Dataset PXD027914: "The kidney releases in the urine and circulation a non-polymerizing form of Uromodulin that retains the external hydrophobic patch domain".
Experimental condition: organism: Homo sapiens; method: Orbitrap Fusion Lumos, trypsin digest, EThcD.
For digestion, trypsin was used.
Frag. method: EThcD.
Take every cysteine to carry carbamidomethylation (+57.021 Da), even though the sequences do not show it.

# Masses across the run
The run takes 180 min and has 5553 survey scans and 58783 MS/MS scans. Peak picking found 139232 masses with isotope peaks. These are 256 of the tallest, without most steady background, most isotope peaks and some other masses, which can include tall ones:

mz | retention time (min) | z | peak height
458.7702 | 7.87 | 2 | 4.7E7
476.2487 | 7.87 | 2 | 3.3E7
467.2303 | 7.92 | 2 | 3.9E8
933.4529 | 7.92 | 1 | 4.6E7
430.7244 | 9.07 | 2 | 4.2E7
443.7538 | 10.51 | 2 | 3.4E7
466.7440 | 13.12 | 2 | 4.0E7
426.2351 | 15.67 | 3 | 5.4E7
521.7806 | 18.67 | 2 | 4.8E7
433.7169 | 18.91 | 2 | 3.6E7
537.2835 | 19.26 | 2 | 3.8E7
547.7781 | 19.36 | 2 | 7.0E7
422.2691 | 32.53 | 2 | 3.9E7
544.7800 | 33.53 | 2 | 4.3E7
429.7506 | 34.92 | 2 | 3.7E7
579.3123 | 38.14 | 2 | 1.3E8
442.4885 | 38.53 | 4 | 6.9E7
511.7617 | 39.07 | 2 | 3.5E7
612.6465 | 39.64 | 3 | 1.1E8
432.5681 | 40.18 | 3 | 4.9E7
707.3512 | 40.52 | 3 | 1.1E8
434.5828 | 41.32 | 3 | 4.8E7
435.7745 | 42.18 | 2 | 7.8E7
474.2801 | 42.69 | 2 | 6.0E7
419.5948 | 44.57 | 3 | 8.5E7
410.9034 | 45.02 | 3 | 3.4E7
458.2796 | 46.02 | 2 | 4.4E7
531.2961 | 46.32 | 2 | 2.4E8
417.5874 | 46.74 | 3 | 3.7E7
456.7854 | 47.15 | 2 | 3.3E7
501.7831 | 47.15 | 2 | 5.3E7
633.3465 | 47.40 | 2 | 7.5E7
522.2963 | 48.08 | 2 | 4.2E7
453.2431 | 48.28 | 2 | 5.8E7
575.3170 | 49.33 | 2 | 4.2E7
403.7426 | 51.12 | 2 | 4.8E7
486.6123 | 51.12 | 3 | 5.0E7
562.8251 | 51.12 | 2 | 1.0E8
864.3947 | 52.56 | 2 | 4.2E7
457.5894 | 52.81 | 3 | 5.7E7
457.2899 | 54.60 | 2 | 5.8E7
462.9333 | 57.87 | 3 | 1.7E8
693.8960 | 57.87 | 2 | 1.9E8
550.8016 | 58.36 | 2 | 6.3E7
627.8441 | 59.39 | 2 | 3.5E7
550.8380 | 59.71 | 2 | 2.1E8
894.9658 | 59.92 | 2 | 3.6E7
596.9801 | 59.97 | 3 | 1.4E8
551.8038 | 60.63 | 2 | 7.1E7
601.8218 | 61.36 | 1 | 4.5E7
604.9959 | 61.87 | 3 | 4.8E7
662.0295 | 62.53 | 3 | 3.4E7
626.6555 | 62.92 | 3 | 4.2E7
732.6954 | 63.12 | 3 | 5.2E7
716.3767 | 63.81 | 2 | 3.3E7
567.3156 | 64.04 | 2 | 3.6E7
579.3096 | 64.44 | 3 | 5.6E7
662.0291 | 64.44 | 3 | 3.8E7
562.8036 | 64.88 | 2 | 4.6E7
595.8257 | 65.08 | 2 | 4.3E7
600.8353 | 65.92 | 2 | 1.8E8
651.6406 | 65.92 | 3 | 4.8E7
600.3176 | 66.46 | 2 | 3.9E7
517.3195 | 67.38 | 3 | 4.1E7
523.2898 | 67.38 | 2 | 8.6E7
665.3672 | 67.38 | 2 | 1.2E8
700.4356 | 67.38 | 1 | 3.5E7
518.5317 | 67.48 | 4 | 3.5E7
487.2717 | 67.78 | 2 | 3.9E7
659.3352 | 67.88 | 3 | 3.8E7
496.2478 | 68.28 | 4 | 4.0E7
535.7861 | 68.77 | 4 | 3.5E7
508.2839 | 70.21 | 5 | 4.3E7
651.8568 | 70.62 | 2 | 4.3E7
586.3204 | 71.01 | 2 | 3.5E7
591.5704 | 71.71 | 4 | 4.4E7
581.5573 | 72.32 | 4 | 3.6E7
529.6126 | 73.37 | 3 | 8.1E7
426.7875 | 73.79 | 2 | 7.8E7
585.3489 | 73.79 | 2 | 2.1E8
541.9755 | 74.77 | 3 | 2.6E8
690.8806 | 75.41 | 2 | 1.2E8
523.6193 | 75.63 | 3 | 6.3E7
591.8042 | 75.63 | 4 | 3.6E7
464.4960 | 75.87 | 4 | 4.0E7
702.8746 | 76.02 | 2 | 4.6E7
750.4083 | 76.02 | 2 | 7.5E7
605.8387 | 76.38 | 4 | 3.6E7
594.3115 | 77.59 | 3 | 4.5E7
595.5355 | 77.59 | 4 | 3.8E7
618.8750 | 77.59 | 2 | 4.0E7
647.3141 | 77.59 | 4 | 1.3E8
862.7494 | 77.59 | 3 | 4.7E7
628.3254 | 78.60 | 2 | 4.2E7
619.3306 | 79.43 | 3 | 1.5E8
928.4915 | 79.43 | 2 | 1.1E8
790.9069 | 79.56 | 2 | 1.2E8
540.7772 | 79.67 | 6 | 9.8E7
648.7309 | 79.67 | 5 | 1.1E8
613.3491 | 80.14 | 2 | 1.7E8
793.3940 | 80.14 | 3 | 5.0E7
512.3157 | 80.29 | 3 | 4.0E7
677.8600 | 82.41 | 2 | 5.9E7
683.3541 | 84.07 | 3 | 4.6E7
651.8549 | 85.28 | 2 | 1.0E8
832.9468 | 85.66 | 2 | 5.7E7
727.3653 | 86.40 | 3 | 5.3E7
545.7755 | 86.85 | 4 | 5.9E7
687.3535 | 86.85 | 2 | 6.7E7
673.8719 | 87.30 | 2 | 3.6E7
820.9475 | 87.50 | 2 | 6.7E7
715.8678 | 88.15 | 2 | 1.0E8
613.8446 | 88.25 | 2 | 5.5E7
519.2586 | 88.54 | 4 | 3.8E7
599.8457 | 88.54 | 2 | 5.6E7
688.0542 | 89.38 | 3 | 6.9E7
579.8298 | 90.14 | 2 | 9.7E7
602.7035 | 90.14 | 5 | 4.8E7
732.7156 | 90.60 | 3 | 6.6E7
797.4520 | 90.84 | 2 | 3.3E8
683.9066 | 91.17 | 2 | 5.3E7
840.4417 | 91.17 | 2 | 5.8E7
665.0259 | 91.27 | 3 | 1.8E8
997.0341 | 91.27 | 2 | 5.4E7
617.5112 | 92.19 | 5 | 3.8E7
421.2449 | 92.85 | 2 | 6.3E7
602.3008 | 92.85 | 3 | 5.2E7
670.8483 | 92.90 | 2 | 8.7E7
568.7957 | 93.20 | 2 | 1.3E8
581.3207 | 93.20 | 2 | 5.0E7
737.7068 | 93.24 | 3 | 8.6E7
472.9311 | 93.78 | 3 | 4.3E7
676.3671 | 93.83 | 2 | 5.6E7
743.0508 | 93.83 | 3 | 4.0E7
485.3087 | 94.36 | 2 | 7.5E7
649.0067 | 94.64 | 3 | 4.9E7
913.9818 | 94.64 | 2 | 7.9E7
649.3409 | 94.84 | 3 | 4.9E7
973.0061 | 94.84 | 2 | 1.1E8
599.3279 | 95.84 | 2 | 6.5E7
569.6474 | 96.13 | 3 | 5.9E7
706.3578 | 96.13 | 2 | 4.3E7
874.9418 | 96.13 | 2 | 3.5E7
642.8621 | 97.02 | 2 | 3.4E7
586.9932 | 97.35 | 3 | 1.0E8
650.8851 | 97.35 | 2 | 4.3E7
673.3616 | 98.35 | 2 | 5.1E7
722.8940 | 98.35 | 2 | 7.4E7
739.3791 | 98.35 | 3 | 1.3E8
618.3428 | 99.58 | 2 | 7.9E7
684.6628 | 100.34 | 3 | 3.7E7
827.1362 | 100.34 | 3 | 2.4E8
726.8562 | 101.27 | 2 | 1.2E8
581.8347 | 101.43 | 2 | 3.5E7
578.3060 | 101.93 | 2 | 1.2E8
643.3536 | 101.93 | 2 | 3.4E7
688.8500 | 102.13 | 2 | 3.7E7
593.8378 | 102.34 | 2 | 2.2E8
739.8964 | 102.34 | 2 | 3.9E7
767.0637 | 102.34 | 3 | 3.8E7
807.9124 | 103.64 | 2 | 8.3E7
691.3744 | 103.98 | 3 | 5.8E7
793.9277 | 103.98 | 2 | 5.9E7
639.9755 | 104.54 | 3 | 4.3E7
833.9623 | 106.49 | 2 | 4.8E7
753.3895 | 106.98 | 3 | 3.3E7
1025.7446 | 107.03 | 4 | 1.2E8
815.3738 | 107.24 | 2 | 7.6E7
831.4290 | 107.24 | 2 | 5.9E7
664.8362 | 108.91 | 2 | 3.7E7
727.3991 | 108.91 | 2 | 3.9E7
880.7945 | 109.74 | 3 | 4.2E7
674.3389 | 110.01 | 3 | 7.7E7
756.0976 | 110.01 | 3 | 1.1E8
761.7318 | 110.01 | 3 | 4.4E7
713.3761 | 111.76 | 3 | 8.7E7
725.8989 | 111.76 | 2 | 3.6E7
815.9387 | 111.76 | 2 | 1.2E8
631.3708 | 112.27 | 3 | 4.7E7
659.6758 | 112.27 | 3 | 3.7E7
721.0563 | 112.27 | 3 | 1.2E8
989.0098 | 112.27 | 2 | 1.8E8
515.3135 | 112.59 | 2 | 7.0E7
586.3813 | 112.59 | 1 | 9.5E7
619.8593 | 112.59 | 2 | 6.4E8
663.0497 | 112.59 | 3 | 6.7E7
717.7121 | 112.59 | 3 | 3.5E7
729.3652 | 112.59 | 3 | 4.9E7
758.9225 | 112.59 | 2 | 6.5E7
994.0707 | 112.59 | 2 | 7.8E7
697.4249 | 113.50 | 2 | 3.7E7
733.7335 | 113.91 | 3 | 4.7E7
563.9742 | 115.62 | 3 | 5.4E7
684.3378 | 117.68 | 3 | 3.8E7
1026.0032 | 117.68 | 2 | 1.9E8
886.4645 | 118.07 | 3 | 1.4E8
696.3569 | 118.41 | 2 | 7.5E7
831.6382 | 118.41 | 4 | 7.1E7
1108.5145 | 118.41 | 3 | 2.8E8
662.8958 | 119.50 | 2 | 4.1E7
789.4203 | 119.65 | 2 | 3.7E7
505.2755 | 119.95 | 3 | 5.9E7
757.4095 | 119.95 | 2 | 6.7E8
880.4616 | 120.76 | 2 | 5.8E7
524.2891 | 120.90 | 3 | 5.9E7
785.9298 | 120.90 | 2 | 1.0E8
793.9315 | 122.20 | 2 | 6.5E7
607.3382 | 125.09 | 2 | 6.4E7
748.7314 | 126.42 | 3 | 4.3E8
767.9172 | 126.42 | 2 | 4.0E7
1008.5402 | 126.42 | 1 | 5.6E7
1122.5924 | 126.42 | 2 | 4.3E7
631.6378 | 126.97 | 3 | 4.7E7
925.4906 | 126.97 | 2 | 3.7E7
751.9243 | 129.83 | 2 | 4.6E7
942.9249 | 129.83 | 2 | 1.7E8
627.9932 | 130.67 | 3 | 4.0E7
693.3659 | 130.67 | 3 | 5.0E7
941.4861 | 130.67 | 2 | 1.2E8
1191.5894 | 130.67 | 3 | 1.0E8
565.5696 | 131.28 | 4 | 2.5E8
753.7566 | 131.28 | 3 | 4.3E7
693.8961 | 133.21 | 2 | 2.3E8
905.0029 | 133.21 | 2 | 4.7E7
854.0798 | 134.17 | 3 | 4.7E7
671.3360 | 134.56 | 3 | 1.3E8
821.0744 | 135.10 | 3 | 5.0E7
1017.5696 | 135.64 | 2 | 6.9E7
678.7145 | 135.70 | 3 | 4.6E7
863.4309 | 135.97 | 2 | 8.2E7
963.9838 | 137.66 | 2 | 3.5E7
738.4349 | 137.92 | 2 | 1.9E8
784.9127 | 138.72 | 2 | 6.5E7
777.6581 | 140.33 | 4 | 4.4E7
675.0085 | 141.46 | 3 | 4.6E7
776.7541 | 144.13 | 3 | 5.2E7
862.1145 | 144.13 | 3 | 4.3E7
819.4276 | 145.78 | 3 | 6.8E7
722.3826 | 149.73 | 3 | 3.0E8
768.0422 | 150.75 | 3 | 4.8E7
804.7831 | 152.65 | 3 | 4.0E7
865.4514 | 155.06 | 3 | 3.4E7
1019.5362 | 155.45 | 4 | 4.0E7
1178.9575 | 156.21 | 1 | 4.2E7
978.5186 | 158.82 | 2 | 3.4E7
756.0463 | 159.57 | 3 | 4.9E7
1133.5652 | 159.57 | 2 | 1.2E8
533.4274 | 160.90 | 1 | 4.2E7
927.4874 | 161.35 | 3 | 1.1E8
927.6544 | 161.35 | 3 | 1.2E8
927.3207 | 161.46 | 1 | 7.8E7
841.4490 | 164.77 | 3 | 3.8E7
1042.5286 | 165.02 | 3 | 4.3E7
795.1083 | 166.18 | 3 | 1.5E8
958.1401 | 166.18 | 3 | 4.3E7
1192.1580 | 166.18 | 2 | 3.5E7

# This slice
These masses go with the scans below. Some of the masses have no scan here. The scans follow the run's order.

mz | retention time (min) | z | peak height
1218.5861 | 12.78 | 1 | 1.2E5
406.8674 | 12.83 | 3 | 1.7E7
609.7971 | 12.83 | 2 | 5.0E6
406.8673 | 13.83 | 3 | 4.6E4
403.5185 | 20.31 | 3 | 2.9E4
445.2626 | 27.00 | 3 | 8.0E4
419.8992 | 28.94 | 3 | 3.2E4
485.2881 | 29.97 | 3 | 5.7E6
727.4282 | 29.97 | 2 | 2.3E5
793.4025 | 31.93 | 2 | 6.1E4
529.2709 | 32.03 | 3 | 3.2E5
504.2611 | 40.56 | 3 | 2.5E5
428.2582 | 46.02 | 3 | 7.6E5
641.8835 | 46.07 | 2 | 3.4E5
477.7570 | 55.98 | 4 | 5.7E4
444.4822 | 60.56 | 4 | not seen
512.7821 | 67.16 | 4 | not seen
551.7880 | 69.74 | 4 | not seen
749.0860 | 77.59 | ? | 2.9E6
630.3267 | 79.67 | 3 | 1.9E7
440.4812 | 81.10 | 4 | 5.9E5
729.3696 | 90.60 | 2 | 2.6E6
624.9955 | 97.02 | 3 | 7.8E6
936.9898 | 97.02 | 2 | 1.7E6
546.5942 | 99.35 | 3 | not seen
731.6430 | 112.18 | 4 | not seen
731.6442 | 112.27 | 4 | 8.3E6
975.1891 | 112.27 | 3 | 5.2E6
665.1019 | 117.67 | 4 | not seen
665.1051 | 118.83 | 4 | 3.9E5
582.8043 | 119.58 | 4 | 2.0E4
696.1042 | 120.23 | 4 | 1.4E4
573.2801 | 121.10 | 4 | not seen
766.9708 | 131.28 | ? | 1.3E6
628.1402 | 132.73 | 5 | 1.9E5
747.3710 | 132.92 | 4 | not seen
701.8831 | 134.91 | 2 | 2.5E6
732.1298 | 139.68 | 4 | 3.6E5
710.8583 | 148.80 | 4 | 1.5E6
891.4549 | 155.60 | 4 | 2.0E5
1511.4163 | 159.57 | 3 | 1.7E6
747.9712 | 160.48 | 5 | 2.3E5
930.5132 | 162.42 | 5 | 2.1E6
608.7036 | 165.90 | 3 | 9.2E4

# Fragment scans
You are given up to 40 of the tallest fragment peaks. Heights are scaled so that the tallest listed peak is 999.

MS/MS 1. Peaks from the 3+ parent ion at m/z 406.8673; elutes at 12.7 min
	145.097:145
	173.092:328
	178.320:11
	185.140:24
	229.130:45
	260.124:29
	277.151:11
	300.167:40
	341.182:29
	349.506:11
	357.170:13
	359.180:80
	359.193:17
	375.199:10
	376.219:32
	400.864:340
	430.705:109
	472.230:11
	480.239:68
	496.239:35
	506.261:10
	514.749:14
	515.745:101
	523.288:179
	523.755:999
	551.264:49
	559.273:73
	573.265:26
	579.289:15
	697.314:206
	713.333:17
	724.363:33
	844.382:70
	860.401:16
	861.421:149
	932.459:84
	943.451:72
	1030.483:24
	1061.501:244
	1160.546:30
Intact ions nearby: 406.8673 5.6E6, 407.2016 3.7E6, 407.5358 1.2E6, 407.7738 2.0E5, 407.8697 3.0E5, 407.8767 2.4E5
Peak labels:
mz,ion
145.097,a2
173.092,b2
260.124,b3
277.151,c3
341.182,b4-H2O
349.506,y9+++
357.170,y6++
359.180,z3
359.193,b4
375.199,y3
376.219,c4
400.864,precursor-H2O+++
430.705,y7++
472.230,z8++
480.239,y8++
496.239,z4
506.261,b5
514.749,y9-H2O++
515.745,z9++
523.288,c5
523.755,y9++
551.264,z10++
559.273,y10++
697.314,z6
713.333,y6
724.363,c7
860.401,y7
861.421,c8
932.459,c9
943.451,z8
1030.483,z9
1061.501,c10
Match: TASVFSNHAER
P(correct): 0.99

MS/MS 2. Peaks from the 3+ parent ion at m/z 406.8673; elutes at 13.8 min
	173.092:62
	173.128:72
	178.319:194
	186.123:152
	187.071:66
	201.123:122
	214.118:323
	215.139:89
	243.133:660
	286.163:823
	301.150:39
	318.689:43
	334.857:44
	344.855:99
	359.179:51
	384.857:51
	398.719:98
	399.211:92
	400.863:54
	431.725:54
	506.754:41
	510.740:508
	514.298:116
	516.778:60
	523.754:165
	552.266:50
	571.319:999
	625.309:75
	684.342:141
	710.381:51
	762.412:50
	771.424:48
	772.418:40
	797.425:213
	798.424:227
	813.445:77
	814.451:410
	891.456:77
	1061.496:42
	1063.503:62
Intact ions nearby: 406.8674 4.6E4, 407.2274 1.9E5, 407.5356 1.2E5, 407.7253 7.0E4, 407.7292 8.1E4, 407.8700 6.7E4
The same precursor as scan 1. Shared peaks include that scan's b2, c10, y9++ and z3.
Peak labels:
mz,ion
173.092,b2
359.179,z3
400.863,precursor-H2O+++
523.754,y9++
1061.496,c10
Match: TASVFSNHAER
P(correct): 0.90

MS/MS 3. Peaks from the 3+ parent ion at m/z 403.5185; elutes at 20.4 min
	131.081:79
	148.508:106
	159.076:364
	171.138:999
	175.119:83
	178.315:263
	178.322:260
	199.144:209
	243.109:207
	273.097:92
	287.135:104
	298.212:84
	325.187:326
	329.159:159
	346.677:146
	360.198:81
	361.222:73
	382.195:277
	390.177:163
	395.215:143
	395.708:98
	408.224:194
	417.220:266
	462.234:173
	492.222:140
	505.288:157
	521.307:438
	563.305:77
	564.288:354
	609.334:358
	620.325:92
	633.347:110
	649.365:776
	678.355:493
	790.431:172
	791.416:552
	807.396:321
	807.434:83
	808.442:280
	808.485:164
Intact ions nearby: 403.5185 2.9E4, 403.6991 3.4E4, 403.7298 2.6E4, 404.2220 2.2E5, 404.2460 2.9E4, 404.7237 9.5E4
Peak labels:
mz,ion
175.119,y1
492.222,y4
Match: GKAEEMADAMR
P(correct): 0.45

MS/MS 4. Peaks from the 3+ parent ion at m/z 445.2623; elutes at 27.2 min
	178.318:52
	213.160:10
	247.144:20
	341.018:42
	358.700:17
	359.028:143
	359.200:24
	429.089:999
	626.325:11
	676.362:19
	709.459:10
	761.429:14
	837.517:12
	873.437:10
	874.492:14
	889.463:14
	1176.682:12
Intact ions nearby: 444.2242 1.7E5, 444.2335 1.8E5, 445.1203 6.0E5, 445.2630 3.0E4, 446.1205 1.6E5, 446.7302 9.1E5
Peak labels:
mz,ion
626.325,c6
709.459,z6
837.517,z8
1176.682,c11
Match: HTLEAGRPAILR
P(correct): 0.90

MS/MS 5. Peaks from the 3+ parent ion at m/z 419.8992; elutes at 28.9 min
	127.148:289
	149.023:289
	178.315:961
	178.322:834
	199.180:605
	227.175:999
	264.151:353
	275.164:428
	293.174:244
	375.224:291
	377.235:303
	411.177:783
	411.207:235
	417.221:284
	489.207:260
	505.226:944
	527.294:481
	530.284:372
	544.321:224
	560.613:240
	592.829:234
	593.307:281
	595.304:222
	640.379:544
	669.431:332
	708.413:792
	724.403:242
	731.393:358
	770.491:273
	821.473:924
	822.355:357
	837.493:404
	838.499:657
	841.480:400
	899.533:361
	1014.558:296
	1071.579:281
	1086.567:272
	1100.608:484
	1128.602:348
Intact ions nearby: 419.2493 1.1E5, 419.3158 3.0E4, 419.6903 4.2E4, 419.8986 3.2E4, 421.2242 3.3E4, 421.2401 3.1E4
Peak labels:
mz,ion
264.151,b4++
377.235,b6++
489.207,z5
505.226,y5
527.294,b4
544.321,c4
640.379,b5
731.393,y7
770.491,c6
899.533,c7
1014.558,c8
1071.579,c9
1086.567,z10+H
1128.602,c10
Match: RQIELIEDGGK
P(correct): 0.99

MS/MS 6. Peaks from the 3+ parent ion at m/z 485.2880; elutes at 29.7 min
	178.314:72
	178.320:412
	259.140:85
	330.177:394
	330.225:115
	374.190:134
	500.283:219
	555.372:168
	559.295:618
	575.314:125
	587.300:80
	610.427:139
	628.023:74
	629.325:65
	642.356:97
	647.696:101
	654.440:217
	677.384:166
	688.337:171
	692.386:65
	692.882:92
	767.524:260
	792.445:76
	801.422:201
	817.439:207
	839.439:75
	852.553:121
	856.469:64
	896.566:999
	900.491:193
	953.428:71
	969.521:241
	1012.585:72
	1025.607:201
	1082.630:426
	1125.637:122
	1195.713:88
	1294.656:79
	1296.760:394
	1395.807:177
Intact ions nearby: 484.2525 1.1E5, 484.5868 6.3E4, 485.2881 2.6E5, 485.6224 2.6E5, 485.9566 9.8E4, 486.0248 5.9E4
Peak labels:
mz,ion
259.140,y2-NH3
330.225,c3
555.372,c5
559.295,z5
575.314,y5
654.440,c6
688.337,z6
767.524,c7
801.422,z7
817.439,y7
896.566,c8
900.491,z8
1025.607,c9
1082.630,c10
1125.637,z10
1195.713,c11
1296.760,c12
Match: RGVKPVLEEGLTR
P(correct): 0.99

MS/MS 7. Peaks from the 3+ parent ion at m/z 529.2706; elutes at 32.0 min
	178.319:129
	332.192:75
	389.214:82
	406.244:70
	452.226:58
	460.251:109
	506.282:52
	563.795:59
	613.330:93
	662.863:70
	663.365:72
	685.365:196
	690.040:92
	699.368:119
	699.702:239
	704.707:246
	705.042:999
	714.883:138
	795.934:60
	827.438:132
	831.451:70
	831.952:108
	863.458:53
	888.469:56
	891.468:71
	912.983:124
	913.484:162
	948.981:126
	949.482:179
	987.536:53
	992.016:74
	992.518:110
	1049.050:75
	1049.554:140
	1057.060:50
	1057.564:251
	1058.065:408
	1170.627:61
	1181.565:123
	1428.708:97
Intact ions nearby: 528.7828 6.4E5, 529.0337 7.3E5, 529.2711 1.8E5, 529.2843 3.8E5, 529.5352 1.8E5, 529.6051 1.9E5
Peak labels:
mz,ion
389.214,b3
406.244,c3
1170.627,c10
1181.565,z10
1428.708,c12
Match: LQFEGDKVVHEER
P(correct): 0.90

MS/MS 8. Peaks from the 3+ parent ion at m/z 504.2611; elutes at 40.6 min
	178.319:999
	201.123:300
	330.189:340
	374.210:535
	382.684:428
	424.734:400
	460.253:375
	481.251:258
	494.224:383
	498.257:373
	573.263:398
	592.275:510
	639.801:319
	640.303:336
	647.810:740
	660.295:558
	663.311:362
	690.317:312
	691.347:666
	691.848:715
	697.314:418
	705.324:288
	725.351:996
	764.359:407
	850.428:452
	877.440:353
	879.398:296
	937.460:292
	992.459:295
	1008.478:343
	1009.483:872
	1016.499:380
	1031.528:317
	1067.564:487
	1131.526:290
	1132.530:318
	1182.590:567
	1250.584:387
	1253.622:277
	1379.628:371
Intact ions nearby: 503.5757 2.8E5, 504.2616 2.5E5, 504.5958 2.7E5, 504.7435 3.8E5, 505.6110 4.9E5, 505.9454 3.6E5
Peak labels:
mz,ion
330.189,z4
374.210,b7++
382.684,y8++
424.734,b8++
460.253,b9++
481.251,c4
498.257,precursor-H2O+++
592.275,y6
663.311,y7
691.347,c14++
691.848,c14++ iso1
764.359,y8
877.440,y9
1031.528,z11
1067.564,c10
1182.590,c11
1253.622,c12
Match: TPHQAVITAMDAAGK
P(correct): 0.99

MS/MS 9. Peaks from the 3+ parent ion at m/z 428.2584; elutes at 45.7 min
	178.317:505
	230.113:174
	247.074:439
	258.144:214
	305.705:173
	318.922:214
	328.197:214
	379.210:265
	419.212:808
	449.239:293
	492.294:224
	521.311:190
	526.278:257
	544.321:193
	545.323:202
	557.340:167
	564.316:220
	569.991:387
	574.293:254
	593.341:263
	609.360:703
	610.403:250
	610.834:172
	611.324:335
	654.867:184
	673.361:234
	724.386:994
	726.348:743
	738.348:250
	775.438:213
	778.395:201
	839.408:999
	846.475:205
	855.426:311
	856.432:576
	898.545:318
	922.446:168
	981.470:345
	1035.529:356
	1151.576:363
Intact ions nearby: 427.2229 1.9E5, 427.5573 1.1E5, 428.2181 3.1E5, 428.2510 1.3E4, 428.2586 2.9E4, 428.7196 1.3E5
Peak labels:
mz,ion
305.705,b5++
574.293,y5
610.403,b5
673.361,y6
898.545,c8
Match: RLQLVVGDQVR
P(correct): 0.90

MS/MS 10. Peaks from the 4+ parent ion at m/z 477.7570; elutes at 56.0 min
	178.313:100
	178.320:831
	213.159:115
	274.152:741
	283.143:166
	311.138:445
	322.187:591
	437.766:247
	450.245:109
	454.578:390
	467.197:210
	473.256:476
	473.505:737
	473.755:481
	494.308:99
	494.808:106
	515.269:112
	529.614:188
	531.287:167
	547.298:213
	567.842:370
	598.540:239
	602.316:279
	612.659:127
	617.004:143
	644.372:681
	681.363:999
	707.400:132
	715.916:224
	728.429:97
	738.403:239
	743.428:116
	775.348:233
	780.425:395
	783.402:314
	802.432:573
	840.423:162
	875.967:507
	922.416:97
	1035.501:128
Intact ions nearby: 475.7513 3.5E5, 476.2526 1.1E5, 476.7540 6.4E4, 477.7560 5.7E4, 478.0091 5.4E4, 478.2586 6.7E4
Peak labels:
mz,ion
213.159,b2
274.152,y4++
322.187,y2
437.766,c8++
450.245,y3
454.578,b12+++
473.256,precursor-H2O++++
473.505,precursor-NH3++++
473.755,precursor-NH3++++ iso1
494.308,c9++
494.808,c9++ iso1
529.614,b14+++
547.298,y4
567.842,c10++
681.363,b12++
738.403,c13++
775.348,z6
783.402,z13++
802.432,c14++
840.423,z14++
875.967,c15++
922.416,z7
1035.501,z8
Match: VINKPAHPLFEDPQFR
P(correct): 0.99

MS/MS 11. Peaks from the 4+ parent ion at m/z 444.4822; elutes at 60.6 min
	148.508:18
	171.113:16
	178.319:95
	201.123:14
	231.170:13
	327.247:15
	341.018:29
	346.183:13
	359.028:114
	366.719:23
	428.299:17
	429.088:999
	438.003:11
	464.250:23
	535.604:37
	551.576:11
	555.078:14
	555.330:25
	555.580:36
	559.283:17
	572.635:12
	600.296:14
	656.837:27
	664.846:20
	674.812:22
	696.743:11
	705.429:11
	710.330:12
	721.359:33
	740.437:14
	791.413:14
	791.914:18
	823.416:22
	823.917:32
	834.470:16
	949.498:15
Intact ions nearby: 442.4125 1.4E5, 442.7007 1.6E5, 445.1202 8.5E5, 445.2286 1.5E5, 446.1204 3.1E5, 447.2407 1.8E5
Peak labels:
mz,ion
171.113,b2
428.299,z4
464.250,c4
535.604,y13+++
559.283,y14+++
600.296,z10++
656.837,z11++
664.846,y11++
674.812,c11++
705.429,c6
710.330,c12++
721.359,z12++
823.416,c14++
823.917,c14++ iso1
834.470,c7
949.498,c8
Match: VAFELKEDDM(ox)HAILK
P(correct): 0.99

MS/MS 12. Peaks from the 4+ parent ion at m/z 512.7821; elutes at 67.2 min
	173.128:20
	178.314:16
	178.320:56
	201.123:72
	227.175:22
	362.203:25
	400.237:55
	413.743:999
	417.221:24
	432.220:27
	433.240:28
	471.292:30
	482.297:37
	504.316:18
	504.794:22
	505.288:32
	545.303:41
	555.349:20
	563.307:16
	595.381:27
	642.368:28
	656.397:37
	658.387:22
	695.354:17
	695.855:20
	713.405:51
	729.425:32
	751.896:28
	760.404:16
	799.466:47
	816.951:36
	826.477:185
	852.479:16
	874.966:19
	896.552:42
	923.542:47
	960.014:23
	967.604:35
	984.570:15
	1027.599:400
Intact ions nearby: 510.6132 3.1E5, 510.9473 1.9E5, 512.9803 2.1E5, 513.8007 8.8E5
Peak labels:
mz,ion
201.123,y2-NH3
362.203,y4
417.221,z5
432.220,z9++
433.240,y5
751.896,b14++
760.404,c14++
816.951,c15++
852.479,c16++
960.014,c19++
Match: GVGRLLMNTARDFALASGAK
P(correct): 0.90

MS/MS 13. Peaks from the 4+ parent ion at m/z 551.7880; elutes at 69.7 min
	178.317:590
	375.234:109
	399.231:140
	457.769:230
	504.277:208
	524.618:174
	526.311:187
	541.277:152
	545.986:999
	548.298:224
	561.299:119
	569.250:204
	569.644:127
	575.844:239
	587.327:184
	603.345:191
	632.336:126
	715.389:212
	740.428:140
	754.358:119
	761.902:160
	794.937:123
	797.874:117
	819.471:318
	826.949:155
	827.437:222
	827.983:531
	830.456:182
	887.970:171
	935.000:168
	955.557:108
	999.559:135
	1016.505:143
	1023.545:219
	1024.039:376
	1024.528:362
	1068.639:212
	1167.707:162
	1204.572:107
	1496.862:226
Peak labels:
mz,ion
569.250,y4
569.644,b17+++
754.358,z13++
761.902,b15++
797.874,z14++
1016.505,z19++
Match: RLPLGGSRDEIAAEGIACYR
P(correct): 0.90

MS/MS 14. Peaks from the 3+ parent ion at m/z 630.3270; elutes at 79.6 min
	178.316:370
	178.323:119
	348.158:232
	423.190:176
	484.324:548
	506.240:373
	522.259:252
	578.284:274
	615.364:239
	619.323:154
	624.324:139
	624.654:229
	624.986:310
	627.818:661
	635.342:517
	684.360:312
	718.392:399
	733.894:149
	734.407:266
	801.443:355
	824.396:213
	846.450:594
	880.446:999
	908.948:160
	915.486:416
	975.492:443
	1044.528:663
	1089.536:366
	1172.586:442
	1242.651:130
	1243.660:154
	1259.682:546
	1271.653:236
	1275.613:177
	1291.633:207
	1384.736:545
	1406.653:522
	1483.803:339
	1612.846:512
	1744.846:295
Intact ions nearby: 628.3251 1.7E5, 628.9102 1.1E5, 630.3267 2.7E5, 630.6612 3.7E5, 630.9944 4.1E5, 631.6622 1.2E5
Peak labels:
mz,ion
423.190,y3
484.324,c4
506.240,z4
522.259,y4
578.284,b9++
615.364,c5
619.323,z5
624.324,precursor-H2O+++
624.654,precursor-NH3+++
624.986,precursor-NH3+++ iso1
627.818,b10++
635.342,y5
684.360,b11++
718.392,z6
733.894,b12++
734.407,y6
801.443,c6
824.396,y13++
846.450,z7
880.446,c14++
915.486,c7
975.492,z8
1044.528,c8
1089.536,z9
1172.586,c9
1271.653,c10
1275.613,z10
1291.633,y10
1384.736,c11
1406.653,z11
1483.803,c12
1612.846,c13
1744.846,z14
Match: KLPQMWNEQVIVEM(ox)K
P(correct): 0.99

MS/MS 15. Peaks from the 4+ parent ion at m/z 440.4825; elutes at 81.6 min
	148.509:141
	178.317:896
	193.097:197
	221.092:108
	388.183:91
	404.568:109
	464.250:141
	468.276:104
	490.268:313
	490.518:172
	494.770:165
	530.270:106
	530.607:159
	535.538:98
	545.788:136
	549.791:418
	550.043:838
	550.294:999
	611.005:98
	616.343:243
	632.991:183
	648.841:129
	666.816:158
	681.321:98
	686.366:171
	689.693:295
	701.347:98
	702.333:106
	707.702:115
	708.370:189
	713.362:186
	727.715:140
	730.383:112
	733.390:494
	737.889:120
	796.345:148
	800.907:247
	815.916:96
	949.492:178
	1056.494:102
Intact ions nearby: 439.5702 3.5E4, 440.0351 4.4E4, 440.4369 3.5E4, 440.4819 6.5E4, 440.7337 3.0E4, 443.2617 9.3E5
Against scan 11, this peptide measures about 16.00 Da lighter. Shared peaks include scan 11's c4 and c8. Moved by the same mass, divided by the ion's charge: that scan's c11++ to 666.816, c12++ to 702.333, y13+++ to 530.270, z11++ to 648.841, z12++ to 713.362.
Peak labels:
mz,ion
464.250,c4
530.270,y13+++
530.607,y13+++ iso1
648.841,z11++
666.816,c11++
702.333,c12++
713.362,z12++
949.492,c8
Match: VAFELKEDDMHAILK
P(correct): 0.90

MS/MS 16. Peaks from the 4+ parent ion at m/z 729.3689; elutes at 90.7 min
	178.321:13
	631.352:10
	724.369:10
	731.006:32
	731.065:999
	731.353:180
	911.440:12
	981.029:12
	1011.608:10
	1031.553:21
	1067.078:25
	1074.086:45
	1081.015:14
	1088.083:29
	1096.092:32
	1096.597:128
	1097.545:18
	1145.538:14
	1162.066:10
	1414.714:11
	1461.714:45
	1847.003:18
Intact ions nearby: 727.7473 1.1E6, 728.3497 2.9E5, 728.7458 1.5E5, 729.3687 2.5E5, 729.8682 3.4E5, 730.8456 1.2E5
Peak labels: no ion series assigned
Match: unidentified

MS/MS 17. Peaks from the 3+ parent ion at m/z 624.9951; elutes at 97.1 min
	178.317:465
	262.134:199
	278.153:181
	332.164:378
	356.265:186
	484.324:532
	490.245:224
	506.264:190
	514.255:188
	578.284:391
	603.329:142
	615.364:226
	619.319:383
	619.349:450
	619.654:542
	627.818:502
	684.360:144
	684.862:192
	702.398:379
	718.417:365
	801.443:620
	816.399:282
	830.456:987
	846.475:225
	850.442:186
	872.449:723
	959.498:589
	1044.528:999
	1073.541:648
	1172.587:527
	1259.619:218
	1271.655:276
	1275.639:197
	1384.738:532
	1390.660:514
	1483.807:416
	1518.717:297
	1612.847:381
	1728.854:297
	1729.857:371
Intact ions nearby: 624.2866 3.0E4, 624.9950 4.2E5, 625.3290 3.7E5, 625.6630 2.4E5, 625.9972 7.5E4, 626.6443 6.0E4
Relative to scan 14, this peptide measures about 16.00 Da lighter. Shared peaks include scan 14's c5, c6, c8, c9, c10, c11, c12 and c13. Moved by the same mass, divided by the ion's charge: that scan's c14++ to 872.449, y4 to 506.264, y5 to 619.349, y6 to 718.417, y10 to 1275.639.
Peak labels:
mz,ion
262.134,z2
278.153,y2
356.265,c3
484.324,c4
490.245,z4
506.264,y4
514.255,b8++
578.284,b9++
603.329,z5
615.364,c5
619.319,precursor-NH3+++
619.349,y5
619.654,precursor-NH3+++ iso1
627.818,b10++
684.360,b11++
684.862,b11++ iso1
702.398,z6
718.417,y6
801.443,c6
816.399,y13++
830.456,z7
846.475,y7
872.449,c14++
959.498,z8
1044.528,c8
1073.541,z9
1172.587,c9
1259.619,z10
1271.655,c10
1275.639,y10
1384.738,c11
1390.660,z11
1483.807,c12
1518.717,z12
1612.847,c13
1728.854,z14
1729.857,z14+H
Match: KLPQMWNEQVIVEMK
P(correct): 0.99

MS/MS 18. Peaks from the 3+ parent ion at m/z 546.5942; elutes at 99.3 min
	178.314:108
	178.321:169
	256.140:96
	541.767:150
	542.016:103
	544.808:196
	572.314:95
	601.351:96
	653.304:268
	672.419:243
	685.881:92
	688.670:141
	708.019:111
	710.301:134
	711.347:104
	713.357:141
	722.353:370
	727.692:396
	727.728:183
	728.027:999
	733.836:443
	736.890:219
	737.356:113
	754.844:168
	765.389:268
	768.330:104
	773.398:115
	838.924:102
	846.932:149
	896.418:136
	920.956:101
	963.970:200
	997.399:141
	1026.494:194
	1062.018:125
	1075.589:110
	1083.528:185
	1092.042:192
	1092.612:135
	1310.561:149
Peak labels:
mz,ion
711.347,y12++
754.844,c13++
Match: SEDFAHELALACFK
P(correct): 0.60

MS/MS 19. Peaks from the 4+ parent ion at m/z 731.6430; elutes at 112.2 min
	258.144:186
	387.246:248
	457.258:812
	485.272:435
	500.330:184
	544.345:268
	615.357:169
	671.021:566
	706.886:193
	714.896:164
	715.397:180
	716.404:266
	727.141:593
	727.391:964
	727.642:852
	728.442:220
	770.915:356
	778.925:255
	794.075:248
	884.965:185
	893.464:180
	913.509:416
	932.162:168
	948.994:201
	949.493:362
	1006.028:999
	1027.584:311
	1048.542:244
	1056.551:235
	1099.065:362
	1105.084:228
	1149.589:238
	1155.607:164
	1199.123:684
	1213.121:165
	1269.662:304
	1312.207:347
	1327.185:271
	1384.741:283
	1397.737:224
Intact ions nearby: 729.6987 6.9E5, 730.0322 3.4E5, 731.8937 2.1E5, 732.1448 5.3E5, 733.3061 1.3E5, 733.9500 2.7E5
Peak labels:
mz,ion
387.246,c3
457.258,b8++
500.330,c4
544.345,y5
615.357,c5
671.021,y18+++
706.886,z13++
714.896,y13++
715.397,c6-H
716.404,c6
727.141,precursor-H2O++++
727.391,precursor-NH3++++
727.642,precursor-NH3++++ iso1
728.442,z7
770.915,z14++
778.925,y14++
794.075,b21+++
884.965,z16++
893.464,c15++
913.509,b8
932.162,c25+++
948.994,b16++
949.493,z17++
1006.028,y18++
1027.584,y10
1048.542,z19++
1056.551,y19++
1099.065,c19++
1105.084,z20++
1149.589,c20++
1155.607,z21++
1199.123,c21++
1213.121,z22++
1269.662,z23++
1312.207,c23++
1384.741,c12
1397.737,c25++
Match: RVNLDTLTPEEVQSWKPGETVLLNGK
P(correct): 0.99

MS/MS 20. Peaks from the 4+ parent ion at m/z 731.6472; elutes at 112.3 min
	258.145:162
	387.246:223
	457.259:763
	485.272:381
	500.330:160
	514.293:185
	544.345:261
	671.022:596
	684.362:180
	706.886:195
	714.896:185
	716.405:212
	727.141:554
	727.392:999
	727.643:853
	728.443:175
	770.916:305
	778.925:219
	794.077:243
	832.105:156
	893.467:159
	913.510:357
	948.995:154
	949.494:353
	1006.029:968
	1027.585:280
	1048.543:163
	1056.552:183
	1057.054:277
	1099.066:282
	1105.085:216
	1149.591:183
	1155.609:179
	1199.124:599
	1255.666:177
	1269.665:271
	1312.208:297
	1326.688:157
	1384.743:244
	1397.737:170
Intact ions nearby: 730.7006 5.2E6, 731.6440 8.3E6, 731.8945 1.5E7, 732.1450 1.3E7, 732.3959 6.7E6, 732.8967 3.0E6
Same precursor as scan 19 and at about the same time. The peaks in common include that scan's z7, z13++, z14++, z17++, z19++, z20++, z21++ and z23++.
Peak labels:
mz,ion
387.246,c3
457.259,b8++
500.330,c4
514.293,y10++
544.345,y5
671.022,y18+++
684.362,b12++
706.886,z13++
714.896,y13++
716.405,c6
727.141,precursor-H2O++++
727.392,precursor-NH3++++
727.643,precursor-NH3++++ iso1
728.443,z7
770.916,z14++
778.925,y14++
794.077,b21+++
893.467,c15++
913.510,b8
948.995,b16++
949.494,z17++
1006.029,y18++
1027.585,y10
1048.543,z19++
1056.552,y19++
1057.054,y19++ iso1
1099.066,c19++
1105.085,z20++
1149.591,c20++
1155.609,z21++
1199.124,c21++
1255.666,c22++
1269.665,z23++
1312.208,c23++
1326.688,z24++
1384.743,c12
1397.737,c25++
Match: RVNLDTLTPEEVQSWKPGETVLLNGK
P(correct): 0.99

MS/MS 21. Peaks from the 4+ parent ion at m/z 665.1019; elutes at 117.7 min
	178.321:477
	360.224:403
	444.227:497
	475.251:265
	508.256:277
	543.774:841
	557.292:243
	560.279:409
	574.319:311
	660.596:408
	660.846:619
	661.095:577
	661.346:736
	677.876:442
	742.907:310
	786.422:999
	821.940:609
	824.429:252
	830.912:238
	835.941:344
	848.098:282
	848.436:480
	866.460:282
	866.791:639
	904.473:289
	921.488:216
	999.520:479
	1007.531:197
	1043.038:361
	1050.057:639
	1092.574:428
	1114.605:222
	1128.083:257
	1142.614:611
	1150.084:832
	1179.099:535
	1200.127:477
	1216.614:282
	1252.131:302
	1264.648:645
Peak labels:
mz,ion
360.224,c4
475.251,c5
557.292,b6
560.279,z5
574.319,c6
660.596,precursor-H2O++++
660.846,precursor-NH3++++
661.095,precursor-NH3++++ iso1
661.346,c7
677.876,z14++
742.907,y15++
786.422,y16++
821.940,y17++
824.429,y26+++
848.098,z27+++
848.436,z27+++ iso1
904.473,c10
921.488,y19++
999.520,z21++
1007.531,y21++
1043.038,z22++
1092.574,z23++
1142.614,c25++
1150.084,z24++
1200.127,c26++
1264.648,c27++
Match: VSVGDVSTAAQASNAVLAAAIANKGDEK
P(correct): 0.99

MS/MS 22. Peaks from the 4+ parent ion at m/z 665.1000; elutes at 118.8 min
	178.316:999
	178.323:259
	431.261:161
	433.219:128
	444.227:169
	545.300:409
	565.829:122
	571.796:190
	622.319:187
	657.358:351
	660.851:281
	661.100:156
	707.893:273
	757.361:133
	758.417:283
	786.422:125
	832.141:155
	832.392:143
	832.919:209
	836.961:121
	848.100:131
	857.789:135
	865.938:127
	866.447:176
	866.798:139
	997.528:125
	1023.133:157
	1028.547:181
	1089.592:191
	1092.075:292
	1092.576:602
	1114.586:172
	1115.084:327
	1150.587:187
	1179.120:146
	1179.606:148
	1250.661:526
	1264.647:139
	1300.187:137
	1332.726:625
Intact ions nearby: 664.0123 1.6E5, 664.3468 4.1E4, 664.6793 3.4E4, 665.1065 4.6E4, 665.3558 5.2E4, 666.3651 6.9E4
The same precursor as scan 21. Shared peaks include scan 21's c27++, y16++, z23++ and z27+++.
Peak labels:
mz,ion
660.851,precursor-NH3++++
661.100,precursor-NH3++++ iso1
786.422,y16++
848.100,z27+++
1092.075,y23-NH3++
1092.576,z23++
1264.647,c27++
Match: VSVGDVSTAAQASNAVLAAAIANKGDEK
P(correct): 0.60

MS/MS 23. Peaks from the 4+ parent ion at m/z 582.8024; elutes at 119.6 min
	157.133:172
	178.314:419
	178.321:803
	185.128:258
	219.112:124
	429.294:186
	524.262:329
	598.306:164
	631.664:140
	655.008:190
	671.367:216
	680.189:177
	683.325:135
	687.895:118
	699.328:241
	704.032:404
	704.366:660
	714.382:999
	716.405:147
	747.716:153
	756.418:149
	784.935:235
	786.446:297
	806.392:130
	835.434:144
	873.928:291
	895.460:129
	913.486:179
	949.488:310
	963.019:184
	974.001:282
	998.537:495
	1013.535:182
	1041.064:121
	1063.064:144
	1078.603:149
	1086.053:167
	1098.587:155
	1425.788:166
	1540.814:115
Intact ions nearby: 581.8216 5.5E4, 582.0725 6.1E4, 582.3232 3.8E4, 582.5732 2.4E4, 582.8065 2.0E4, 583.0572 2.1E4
Peak labels:
mz,ion
219.112,b2
598.306,y16+++
655.008,y18+++
683.325,z12++
704.032,y19+++
704.366,y19+++ iso1
747.716,z20+++
974.001,z18++
1078.603,c10
1086.053,c20++
Match: AFFAVIQGLNADGHLLAYHDR
P(correct): 0.45
Alternatives: AFFAVIQGLNADGHILAYHDR - 0.45

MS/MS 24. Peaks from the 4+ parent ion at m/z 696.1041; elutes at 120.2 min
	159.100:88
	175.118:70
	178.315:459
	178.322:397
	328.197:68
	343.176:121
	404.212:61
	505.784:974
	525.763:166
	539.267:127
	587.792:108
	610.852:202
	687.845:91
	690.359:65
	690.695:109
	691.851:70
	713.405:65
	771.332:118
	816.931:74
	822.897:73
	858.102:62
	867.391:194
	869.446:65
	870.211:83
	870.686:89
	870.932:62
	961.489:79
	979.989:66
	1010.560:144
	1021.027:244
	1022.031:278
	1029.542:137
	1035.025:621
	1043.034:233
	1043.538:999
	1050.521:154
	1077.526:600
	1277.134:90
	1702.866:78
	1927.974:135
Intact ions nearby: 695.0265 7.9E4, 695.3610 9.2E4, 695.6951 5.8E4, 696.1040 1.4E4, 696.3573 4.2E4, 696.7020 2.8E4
Peak labels:
mz,ion
159.100,z1
175.118,y1
328.197,c3
691.851,precursor-NH3++++
822.897,y17++
1277.134,y25-NH3++
Match: NPVTQQVLWAGNGASAEQVESAVQAAR
P(correct): 0.60

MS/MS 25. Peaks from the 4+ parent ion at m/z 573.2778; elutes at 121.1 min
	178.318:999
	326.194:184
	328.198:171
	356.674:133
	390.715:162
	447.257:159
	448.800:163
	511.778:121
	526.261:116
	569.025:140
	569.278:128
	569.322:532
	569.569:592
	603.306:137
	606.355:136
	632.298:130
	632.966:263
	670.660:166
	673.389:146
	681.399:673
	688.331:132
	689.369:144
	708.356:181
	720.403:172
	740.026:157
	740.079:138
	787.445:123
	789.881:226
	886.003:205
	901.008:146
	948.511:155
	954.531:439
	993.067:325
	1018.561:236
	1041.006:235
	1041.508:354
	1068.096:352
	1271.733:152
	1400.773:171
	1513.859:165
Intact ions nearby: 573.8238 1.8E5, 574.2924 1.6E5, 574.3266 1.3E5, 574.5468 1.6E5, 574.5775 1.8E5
Peak labels:
mz,ion
356.674,y6++
526.261,y5
569.025,precursor-NH3++++
569.278,precursor-NH3++++ iso1
603.306,y11++
670.660,c18+++
740.026,c20+++
789.881,b15++
1041.006,c19++
1041.508,c19++ iso1
Match: HAFSDLVEADHALTAWEVAHA
P(correct): 0.90

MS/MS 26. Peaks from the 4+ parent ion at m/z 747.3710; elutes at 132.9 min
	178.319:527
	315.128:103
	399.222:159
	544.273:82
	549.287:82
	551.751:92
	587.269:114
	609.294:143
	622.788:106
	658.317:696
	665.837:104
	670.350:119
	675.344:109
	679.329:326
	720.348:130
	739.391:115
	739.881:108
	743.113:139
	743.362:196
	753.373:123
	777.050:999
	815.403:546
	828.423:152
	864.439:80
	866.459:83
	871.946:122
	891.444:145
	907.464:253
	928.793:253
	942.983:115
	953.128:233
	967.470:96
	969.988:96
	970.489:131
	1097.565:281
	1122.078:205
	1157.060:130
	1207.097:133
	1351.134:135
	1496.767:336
Peak labels:
mz,ion
315.128,b3
551.751,y9-H2O++
609.294,z10++
658.317,b6
665.837,z11++
675.344,c6
720.348,y19+++
743.113,precursor-NH3++++
743.362,precursor-NH3++++ iso1
753.373,y20+++
777.050,y21+++
815.403,y14++
828.423,b8
871.946,y15++
891.444,y24+++
907.464,y16++
928.793,z25+++
942.983,y17++
953.128,c26+++
1157.060,z21++
1351.134,c25++
Match: ADQPFVAVNCAAIPEGLLESEMFGHRK
P(correct): 0.99

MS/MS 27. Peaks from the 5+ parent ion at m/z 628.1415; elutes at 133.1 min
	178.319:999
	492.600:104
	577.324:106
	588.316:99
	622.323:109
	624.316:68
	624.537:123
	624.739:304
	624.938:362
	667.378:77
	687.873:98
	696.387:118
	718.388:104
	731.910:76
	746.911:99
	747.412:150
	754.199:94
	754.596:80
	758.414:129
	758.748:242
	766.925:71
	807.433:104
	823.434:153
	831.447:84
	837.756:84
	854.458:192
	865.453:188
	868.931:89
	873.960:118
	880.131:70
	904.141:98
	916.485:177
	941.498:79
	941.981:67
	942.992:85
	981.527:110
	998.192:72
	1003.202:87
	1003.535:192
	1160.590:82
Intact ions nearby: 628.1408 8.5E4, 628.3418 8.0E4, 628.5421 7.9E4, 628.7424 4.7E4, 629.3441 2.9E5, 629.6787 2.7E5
Peak labels:
mz,ion
492.600,b13+++
577.324,z4
588.316,y14+++
622.323,b11-H2O++
624.537,precursor-H2O^5
624.739,precursor-NH3^5
624.938,precursor-NH3^5 iso1
667.378,y10++
687.873,b12++
696.387,c12++
718.388,c6
746.911,c13++
747.412,c13++ iso1
758.414,z19+++
758.748,z19+++ iso1
766.925,y12++
807.433,z20+++
823.434,z13++
831.447,y13++
854.458,c22+++
865.453,c7
873.960,z14++
916.485,c23+++
941.498,y24+++
998.192,z25+++
1003.202,c25+++
1003.535,y25+++
Match: KWIGSEFKPSTLTEAQQLEELKWFIK
P(correct): 0.90

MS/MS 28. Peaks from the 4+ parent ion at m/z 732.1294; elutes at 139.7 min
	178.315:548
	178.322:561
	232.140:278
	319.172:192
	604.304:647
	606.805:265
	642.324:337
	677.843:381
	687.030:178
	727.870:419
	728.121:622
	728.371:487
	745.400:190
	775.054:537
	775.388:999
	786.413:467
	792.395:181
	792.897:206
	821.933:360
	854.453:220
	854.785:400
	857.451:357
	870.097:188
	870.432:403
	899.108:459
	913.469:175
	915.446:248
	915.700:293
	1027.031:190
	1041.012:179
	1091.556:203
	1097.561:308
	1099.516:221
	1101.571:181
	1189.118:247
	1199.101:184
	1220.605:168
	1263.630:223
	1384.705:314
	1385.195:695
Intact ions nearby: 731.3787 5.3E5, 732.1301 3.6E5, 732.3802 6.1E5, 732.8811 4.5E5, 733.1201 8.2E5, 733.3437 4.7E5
Peak labels:
mz,ion
606.805,b10++
642.324,b11++
677.843,b12++
727.870,precursor-NH3++++
728.121,precursor-NH3++++ iso1
728.371,b6
745.400,c6
786.413,y13++
792.395,c14++
792.897,c14++ iso1
821.933,y14++
857.451,y15++
913.469,z16++
1027.031,z18++
1091.556,z19++
1101.571,c9
1189.118,c21++
1384.705,c24++
1385.195,y24++
Match: RMPTLEELNQAAPDTPVFVLHLYDR
P(correct): 0.70
Alternatives: RMPTIEELNQAAPDTPVFVLHLYDR - 0.20

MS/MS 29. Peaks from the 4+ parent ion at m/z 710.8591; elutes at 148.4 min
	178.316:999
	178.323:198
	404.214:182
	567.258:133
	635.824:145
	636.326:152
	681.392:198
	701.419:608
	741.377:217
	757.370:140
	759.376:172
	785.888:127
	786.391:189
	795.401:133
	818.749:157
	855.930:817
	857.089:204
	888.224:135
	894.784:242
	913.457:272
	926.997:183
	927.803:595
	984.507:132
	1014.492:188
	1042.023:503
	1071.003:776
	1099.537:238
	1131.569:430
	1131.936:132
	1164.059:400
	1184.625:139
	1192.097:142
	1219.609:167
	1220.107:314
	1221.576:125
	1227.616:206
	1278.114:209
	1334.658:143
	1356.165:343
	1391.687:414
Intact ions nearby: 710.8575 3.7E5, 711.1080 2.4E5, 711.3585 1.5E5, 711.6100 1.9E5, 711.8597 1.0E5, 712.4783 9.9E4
Peak labels:
mz,ion
404.214,c4
567.258,y10++
635.824,b11++
636.326,b11++ iso1
701.419,c7
757.370,y19+++
759.376,z6
785.888,y14++
786.391,y14++ iso1
818.749,y21+++
855.930,z15++
857.089,y22+++
894.784,y23+++
926.997,c17++
984.507,c18++
1014.492,y17++
1042.023,c19++
1071.003,z18++
1099.537,c20++
1131.569,c10
1164.059,c21++
1192.097,y20++
1219.609,z21++
1220.107,z21++ iso1
1221.576,c22++
1227.616,y21++
1278.114,c23++
1356.165,c24++
Match: SALDALLEDWRPLVQAGDDDEDIRK
P(correct): 0.99

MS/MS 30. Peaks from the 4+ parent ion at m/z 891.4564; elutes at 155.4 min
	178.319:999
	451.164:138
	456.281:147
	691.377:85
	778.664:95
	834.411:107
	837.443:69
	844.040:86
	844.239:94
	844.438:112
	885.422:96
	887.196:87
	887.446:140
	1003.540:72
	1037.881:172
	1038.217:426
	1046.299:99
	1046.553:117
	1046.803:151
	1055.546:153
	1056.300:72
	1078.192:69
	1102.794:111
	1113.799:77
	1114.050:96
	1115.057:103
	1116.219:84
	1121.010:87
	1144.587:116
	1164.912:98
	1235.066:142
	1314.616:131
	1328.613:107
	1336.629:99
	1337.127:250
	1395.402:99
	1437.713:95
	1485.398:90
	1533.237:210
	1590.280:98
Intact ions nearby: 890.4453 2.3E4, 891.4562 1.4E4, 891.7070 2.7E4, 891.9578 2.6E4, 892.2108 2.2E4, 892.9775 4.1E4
Peak labels:
mz,ion
691.377,c6
887.196,precursor-NH3++++
887.446,precursor-NH3++++ iso1
1046.553,y10-NH3
1078.192,b30+++
1144.587,z32+++
1533.237,c28++
Match: DLPYKGGILSAEHVQQTEMAIM(ox)ADNFATLALAK
P(correct): 0.30
Alternatives: DLPYKGGILSAEHVQQTEM(ox)AIMADNFATLALAK - 0.30

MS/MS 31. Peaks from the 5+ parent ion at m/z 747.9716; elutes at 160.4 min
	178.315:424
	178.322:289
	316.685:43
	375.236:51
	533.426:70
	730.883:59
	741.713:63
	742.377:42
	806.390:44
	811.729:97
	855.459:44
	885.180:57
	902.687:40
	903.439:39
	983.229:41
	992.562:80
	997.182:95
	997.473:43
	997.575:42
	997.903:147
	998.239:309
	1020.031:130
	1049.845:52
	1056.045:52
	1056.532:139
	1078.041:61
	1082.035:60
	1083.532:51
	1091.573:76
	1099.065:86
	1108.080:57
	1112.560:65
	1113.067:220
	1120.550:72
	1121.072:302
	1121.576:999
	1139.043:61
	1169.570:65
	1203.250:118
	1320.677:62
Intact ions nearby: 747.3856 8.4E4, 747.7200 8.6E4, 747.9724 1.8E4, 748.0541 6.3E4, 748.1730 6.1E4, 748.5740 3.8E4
Peak labels:
mz,ion
316.685,z5++
730.883,z12++
806.390,z21+++
811.729,y21+++
1056.532,b10-H2O
1083.532,y30+++
1091.573,c10
1139.043,c22++
1320.677,c13
Match: ISWTSSLLADAASGIQHSFDGDALCHALYRPFTK
P(correct): 0.60

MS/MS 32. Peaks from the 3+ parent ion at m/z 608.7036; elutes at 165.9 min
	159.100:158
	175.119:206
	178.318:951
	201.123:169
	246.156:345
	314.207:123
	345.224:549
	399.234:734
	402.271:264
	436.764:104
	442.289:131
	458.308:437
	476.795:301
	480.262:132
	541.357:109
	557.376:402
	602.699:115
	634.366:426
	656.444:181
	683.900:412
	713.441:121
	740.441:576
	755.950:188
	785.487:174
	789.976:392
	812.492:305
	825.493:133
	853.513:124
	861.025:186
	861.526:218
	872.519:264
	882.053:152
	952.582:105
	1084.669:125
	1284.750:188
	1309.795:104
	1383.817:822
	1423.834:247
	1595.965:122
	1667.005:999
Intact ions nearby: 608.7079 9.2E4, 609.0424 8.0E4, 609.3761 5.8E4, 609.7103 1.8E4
Peak labels:
mz,ion
159.100,z1
175.119,y1
201.123,b2
246.156,y2
314.207,b3
345.224,y3
402.271,c4
436.764,y8++
442.289,z4
458.308,y4
541.357,z5
557.376,y5
602.699,precursor-H2O+++
656.444,y6
755.950,y15++
785.487,y7
812.492,y16++
853.513,b9
861.025,z17++
861.526,z17++ iso1
872.519,y8
952.582,b10
1084.669,y10
1284.750,c13
1309.795,z13
1383.817,c14
1423.834,z14
1595.965,c16
1667.005,c17
Match: SLIANAGILVSEVVLVAR
P(correct): 0.99

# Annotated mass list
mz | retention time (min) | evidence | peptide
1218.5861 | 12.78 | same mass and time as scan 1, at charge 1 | TASVFSNHAER
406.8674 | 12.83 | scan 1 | TASVFSNHAER
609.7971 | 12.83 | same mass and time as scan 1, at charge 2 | TASVFSNHAER
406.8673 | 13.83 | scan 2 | TASVFSNHAER
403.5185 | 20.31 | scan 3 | GKAEEMADAMR (only a guess)
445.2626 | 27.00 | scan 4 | HTLEAGRPAILR
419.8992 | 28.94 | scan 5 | RQIELIEDGGK
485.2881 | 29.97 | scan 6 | RGVKPVLEEGLTR
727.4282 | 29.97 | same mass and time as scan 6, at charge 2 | RGVKPVLEEGLTR
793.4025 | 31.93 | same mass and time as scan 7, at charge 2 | LQFEGDKVVHEER
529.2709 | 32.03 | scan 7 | LQFEGDKVVHEER
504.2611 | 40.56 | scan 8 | TPHQAVITAMDAAGK
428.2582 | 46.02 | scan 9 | RLQLVVGDQVR
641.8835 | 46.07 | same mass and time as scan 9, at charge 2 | RLQLVVGDQVR
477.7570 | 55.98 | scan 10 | VINKPAHPLFEDPQFR
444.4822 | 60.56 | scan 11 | VAFELKEDDM(ox)HAILK
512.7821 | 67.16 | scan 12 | GVGRLLMNTARDFALASGAK
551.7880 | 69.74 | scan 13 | RLPLGGSRDEIAAEGIACYR
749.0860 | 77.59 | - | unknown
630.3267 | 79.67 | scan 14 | KLPQMWNEQVIVEM(ox)K
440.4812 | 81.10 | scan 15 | VAFELKEDDMHAILK
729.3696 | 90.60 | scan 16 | unknown
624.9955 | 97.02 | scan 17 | KLPQMWNEQVIVEMK
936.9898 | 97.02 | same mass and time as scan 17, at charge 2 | KLPQMWNEQVIVEMK
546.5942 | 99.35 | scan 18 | SEDFAHELALACFK (uncertain)
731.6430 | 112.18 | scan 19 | RVNLDTLTPEEVQSWKPGETVLLNGK
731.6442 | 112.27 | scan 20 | RVNLDTLTPEEVQSWKPGETVLLNGK
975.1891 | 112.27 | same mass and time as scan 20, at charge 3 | RVNLDTLTPEEVQSWKPGETVLLNGK
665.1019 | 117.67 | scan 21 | VSVGDVSTAAQASNAVLAAAIANKGDEK
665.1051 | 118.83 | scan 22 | VSVGDVSTAAQASNAVLAAAIANKGDEK (uncertain)
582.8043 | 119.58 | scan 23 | AFFAVIQGLNADGHLLAYHDR (I or L uncertain)
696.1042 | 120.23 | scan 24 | NPVTQQVLWAGNGASAEQVESAVQAAR (uncertain)
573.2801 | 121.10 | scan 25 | HAFSDLVEADHALTAWEVAHA
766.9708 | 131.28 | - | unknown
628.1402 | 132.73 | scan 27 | KWIGSEFKPSTLTEAQQLEELKWFIK
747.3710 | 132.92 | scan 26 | ADQPFVAVNCAAIPEGLLESEMFGHRK
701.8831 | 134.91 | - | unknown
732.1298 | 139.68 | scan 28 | RMPTLEELNQAAPDTPVFVLHLYDR (I or L uncertain)
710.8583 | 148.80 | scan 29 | SALDALLEDWRPLVQAGDDDEDIRK
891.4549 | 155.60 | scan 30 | DLPYKGGILSAEHVQQTEMAIM(ox)ADNFATLALAK (only a guess)
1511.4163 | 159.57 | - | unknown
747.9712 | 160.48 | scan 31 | ISWTSSLLADAASGIQHSFDGDALCHALYRPFTK (uncertain)
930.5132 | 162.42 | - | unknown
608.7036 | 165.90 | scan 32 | SLIANAGILVSEVVLVAR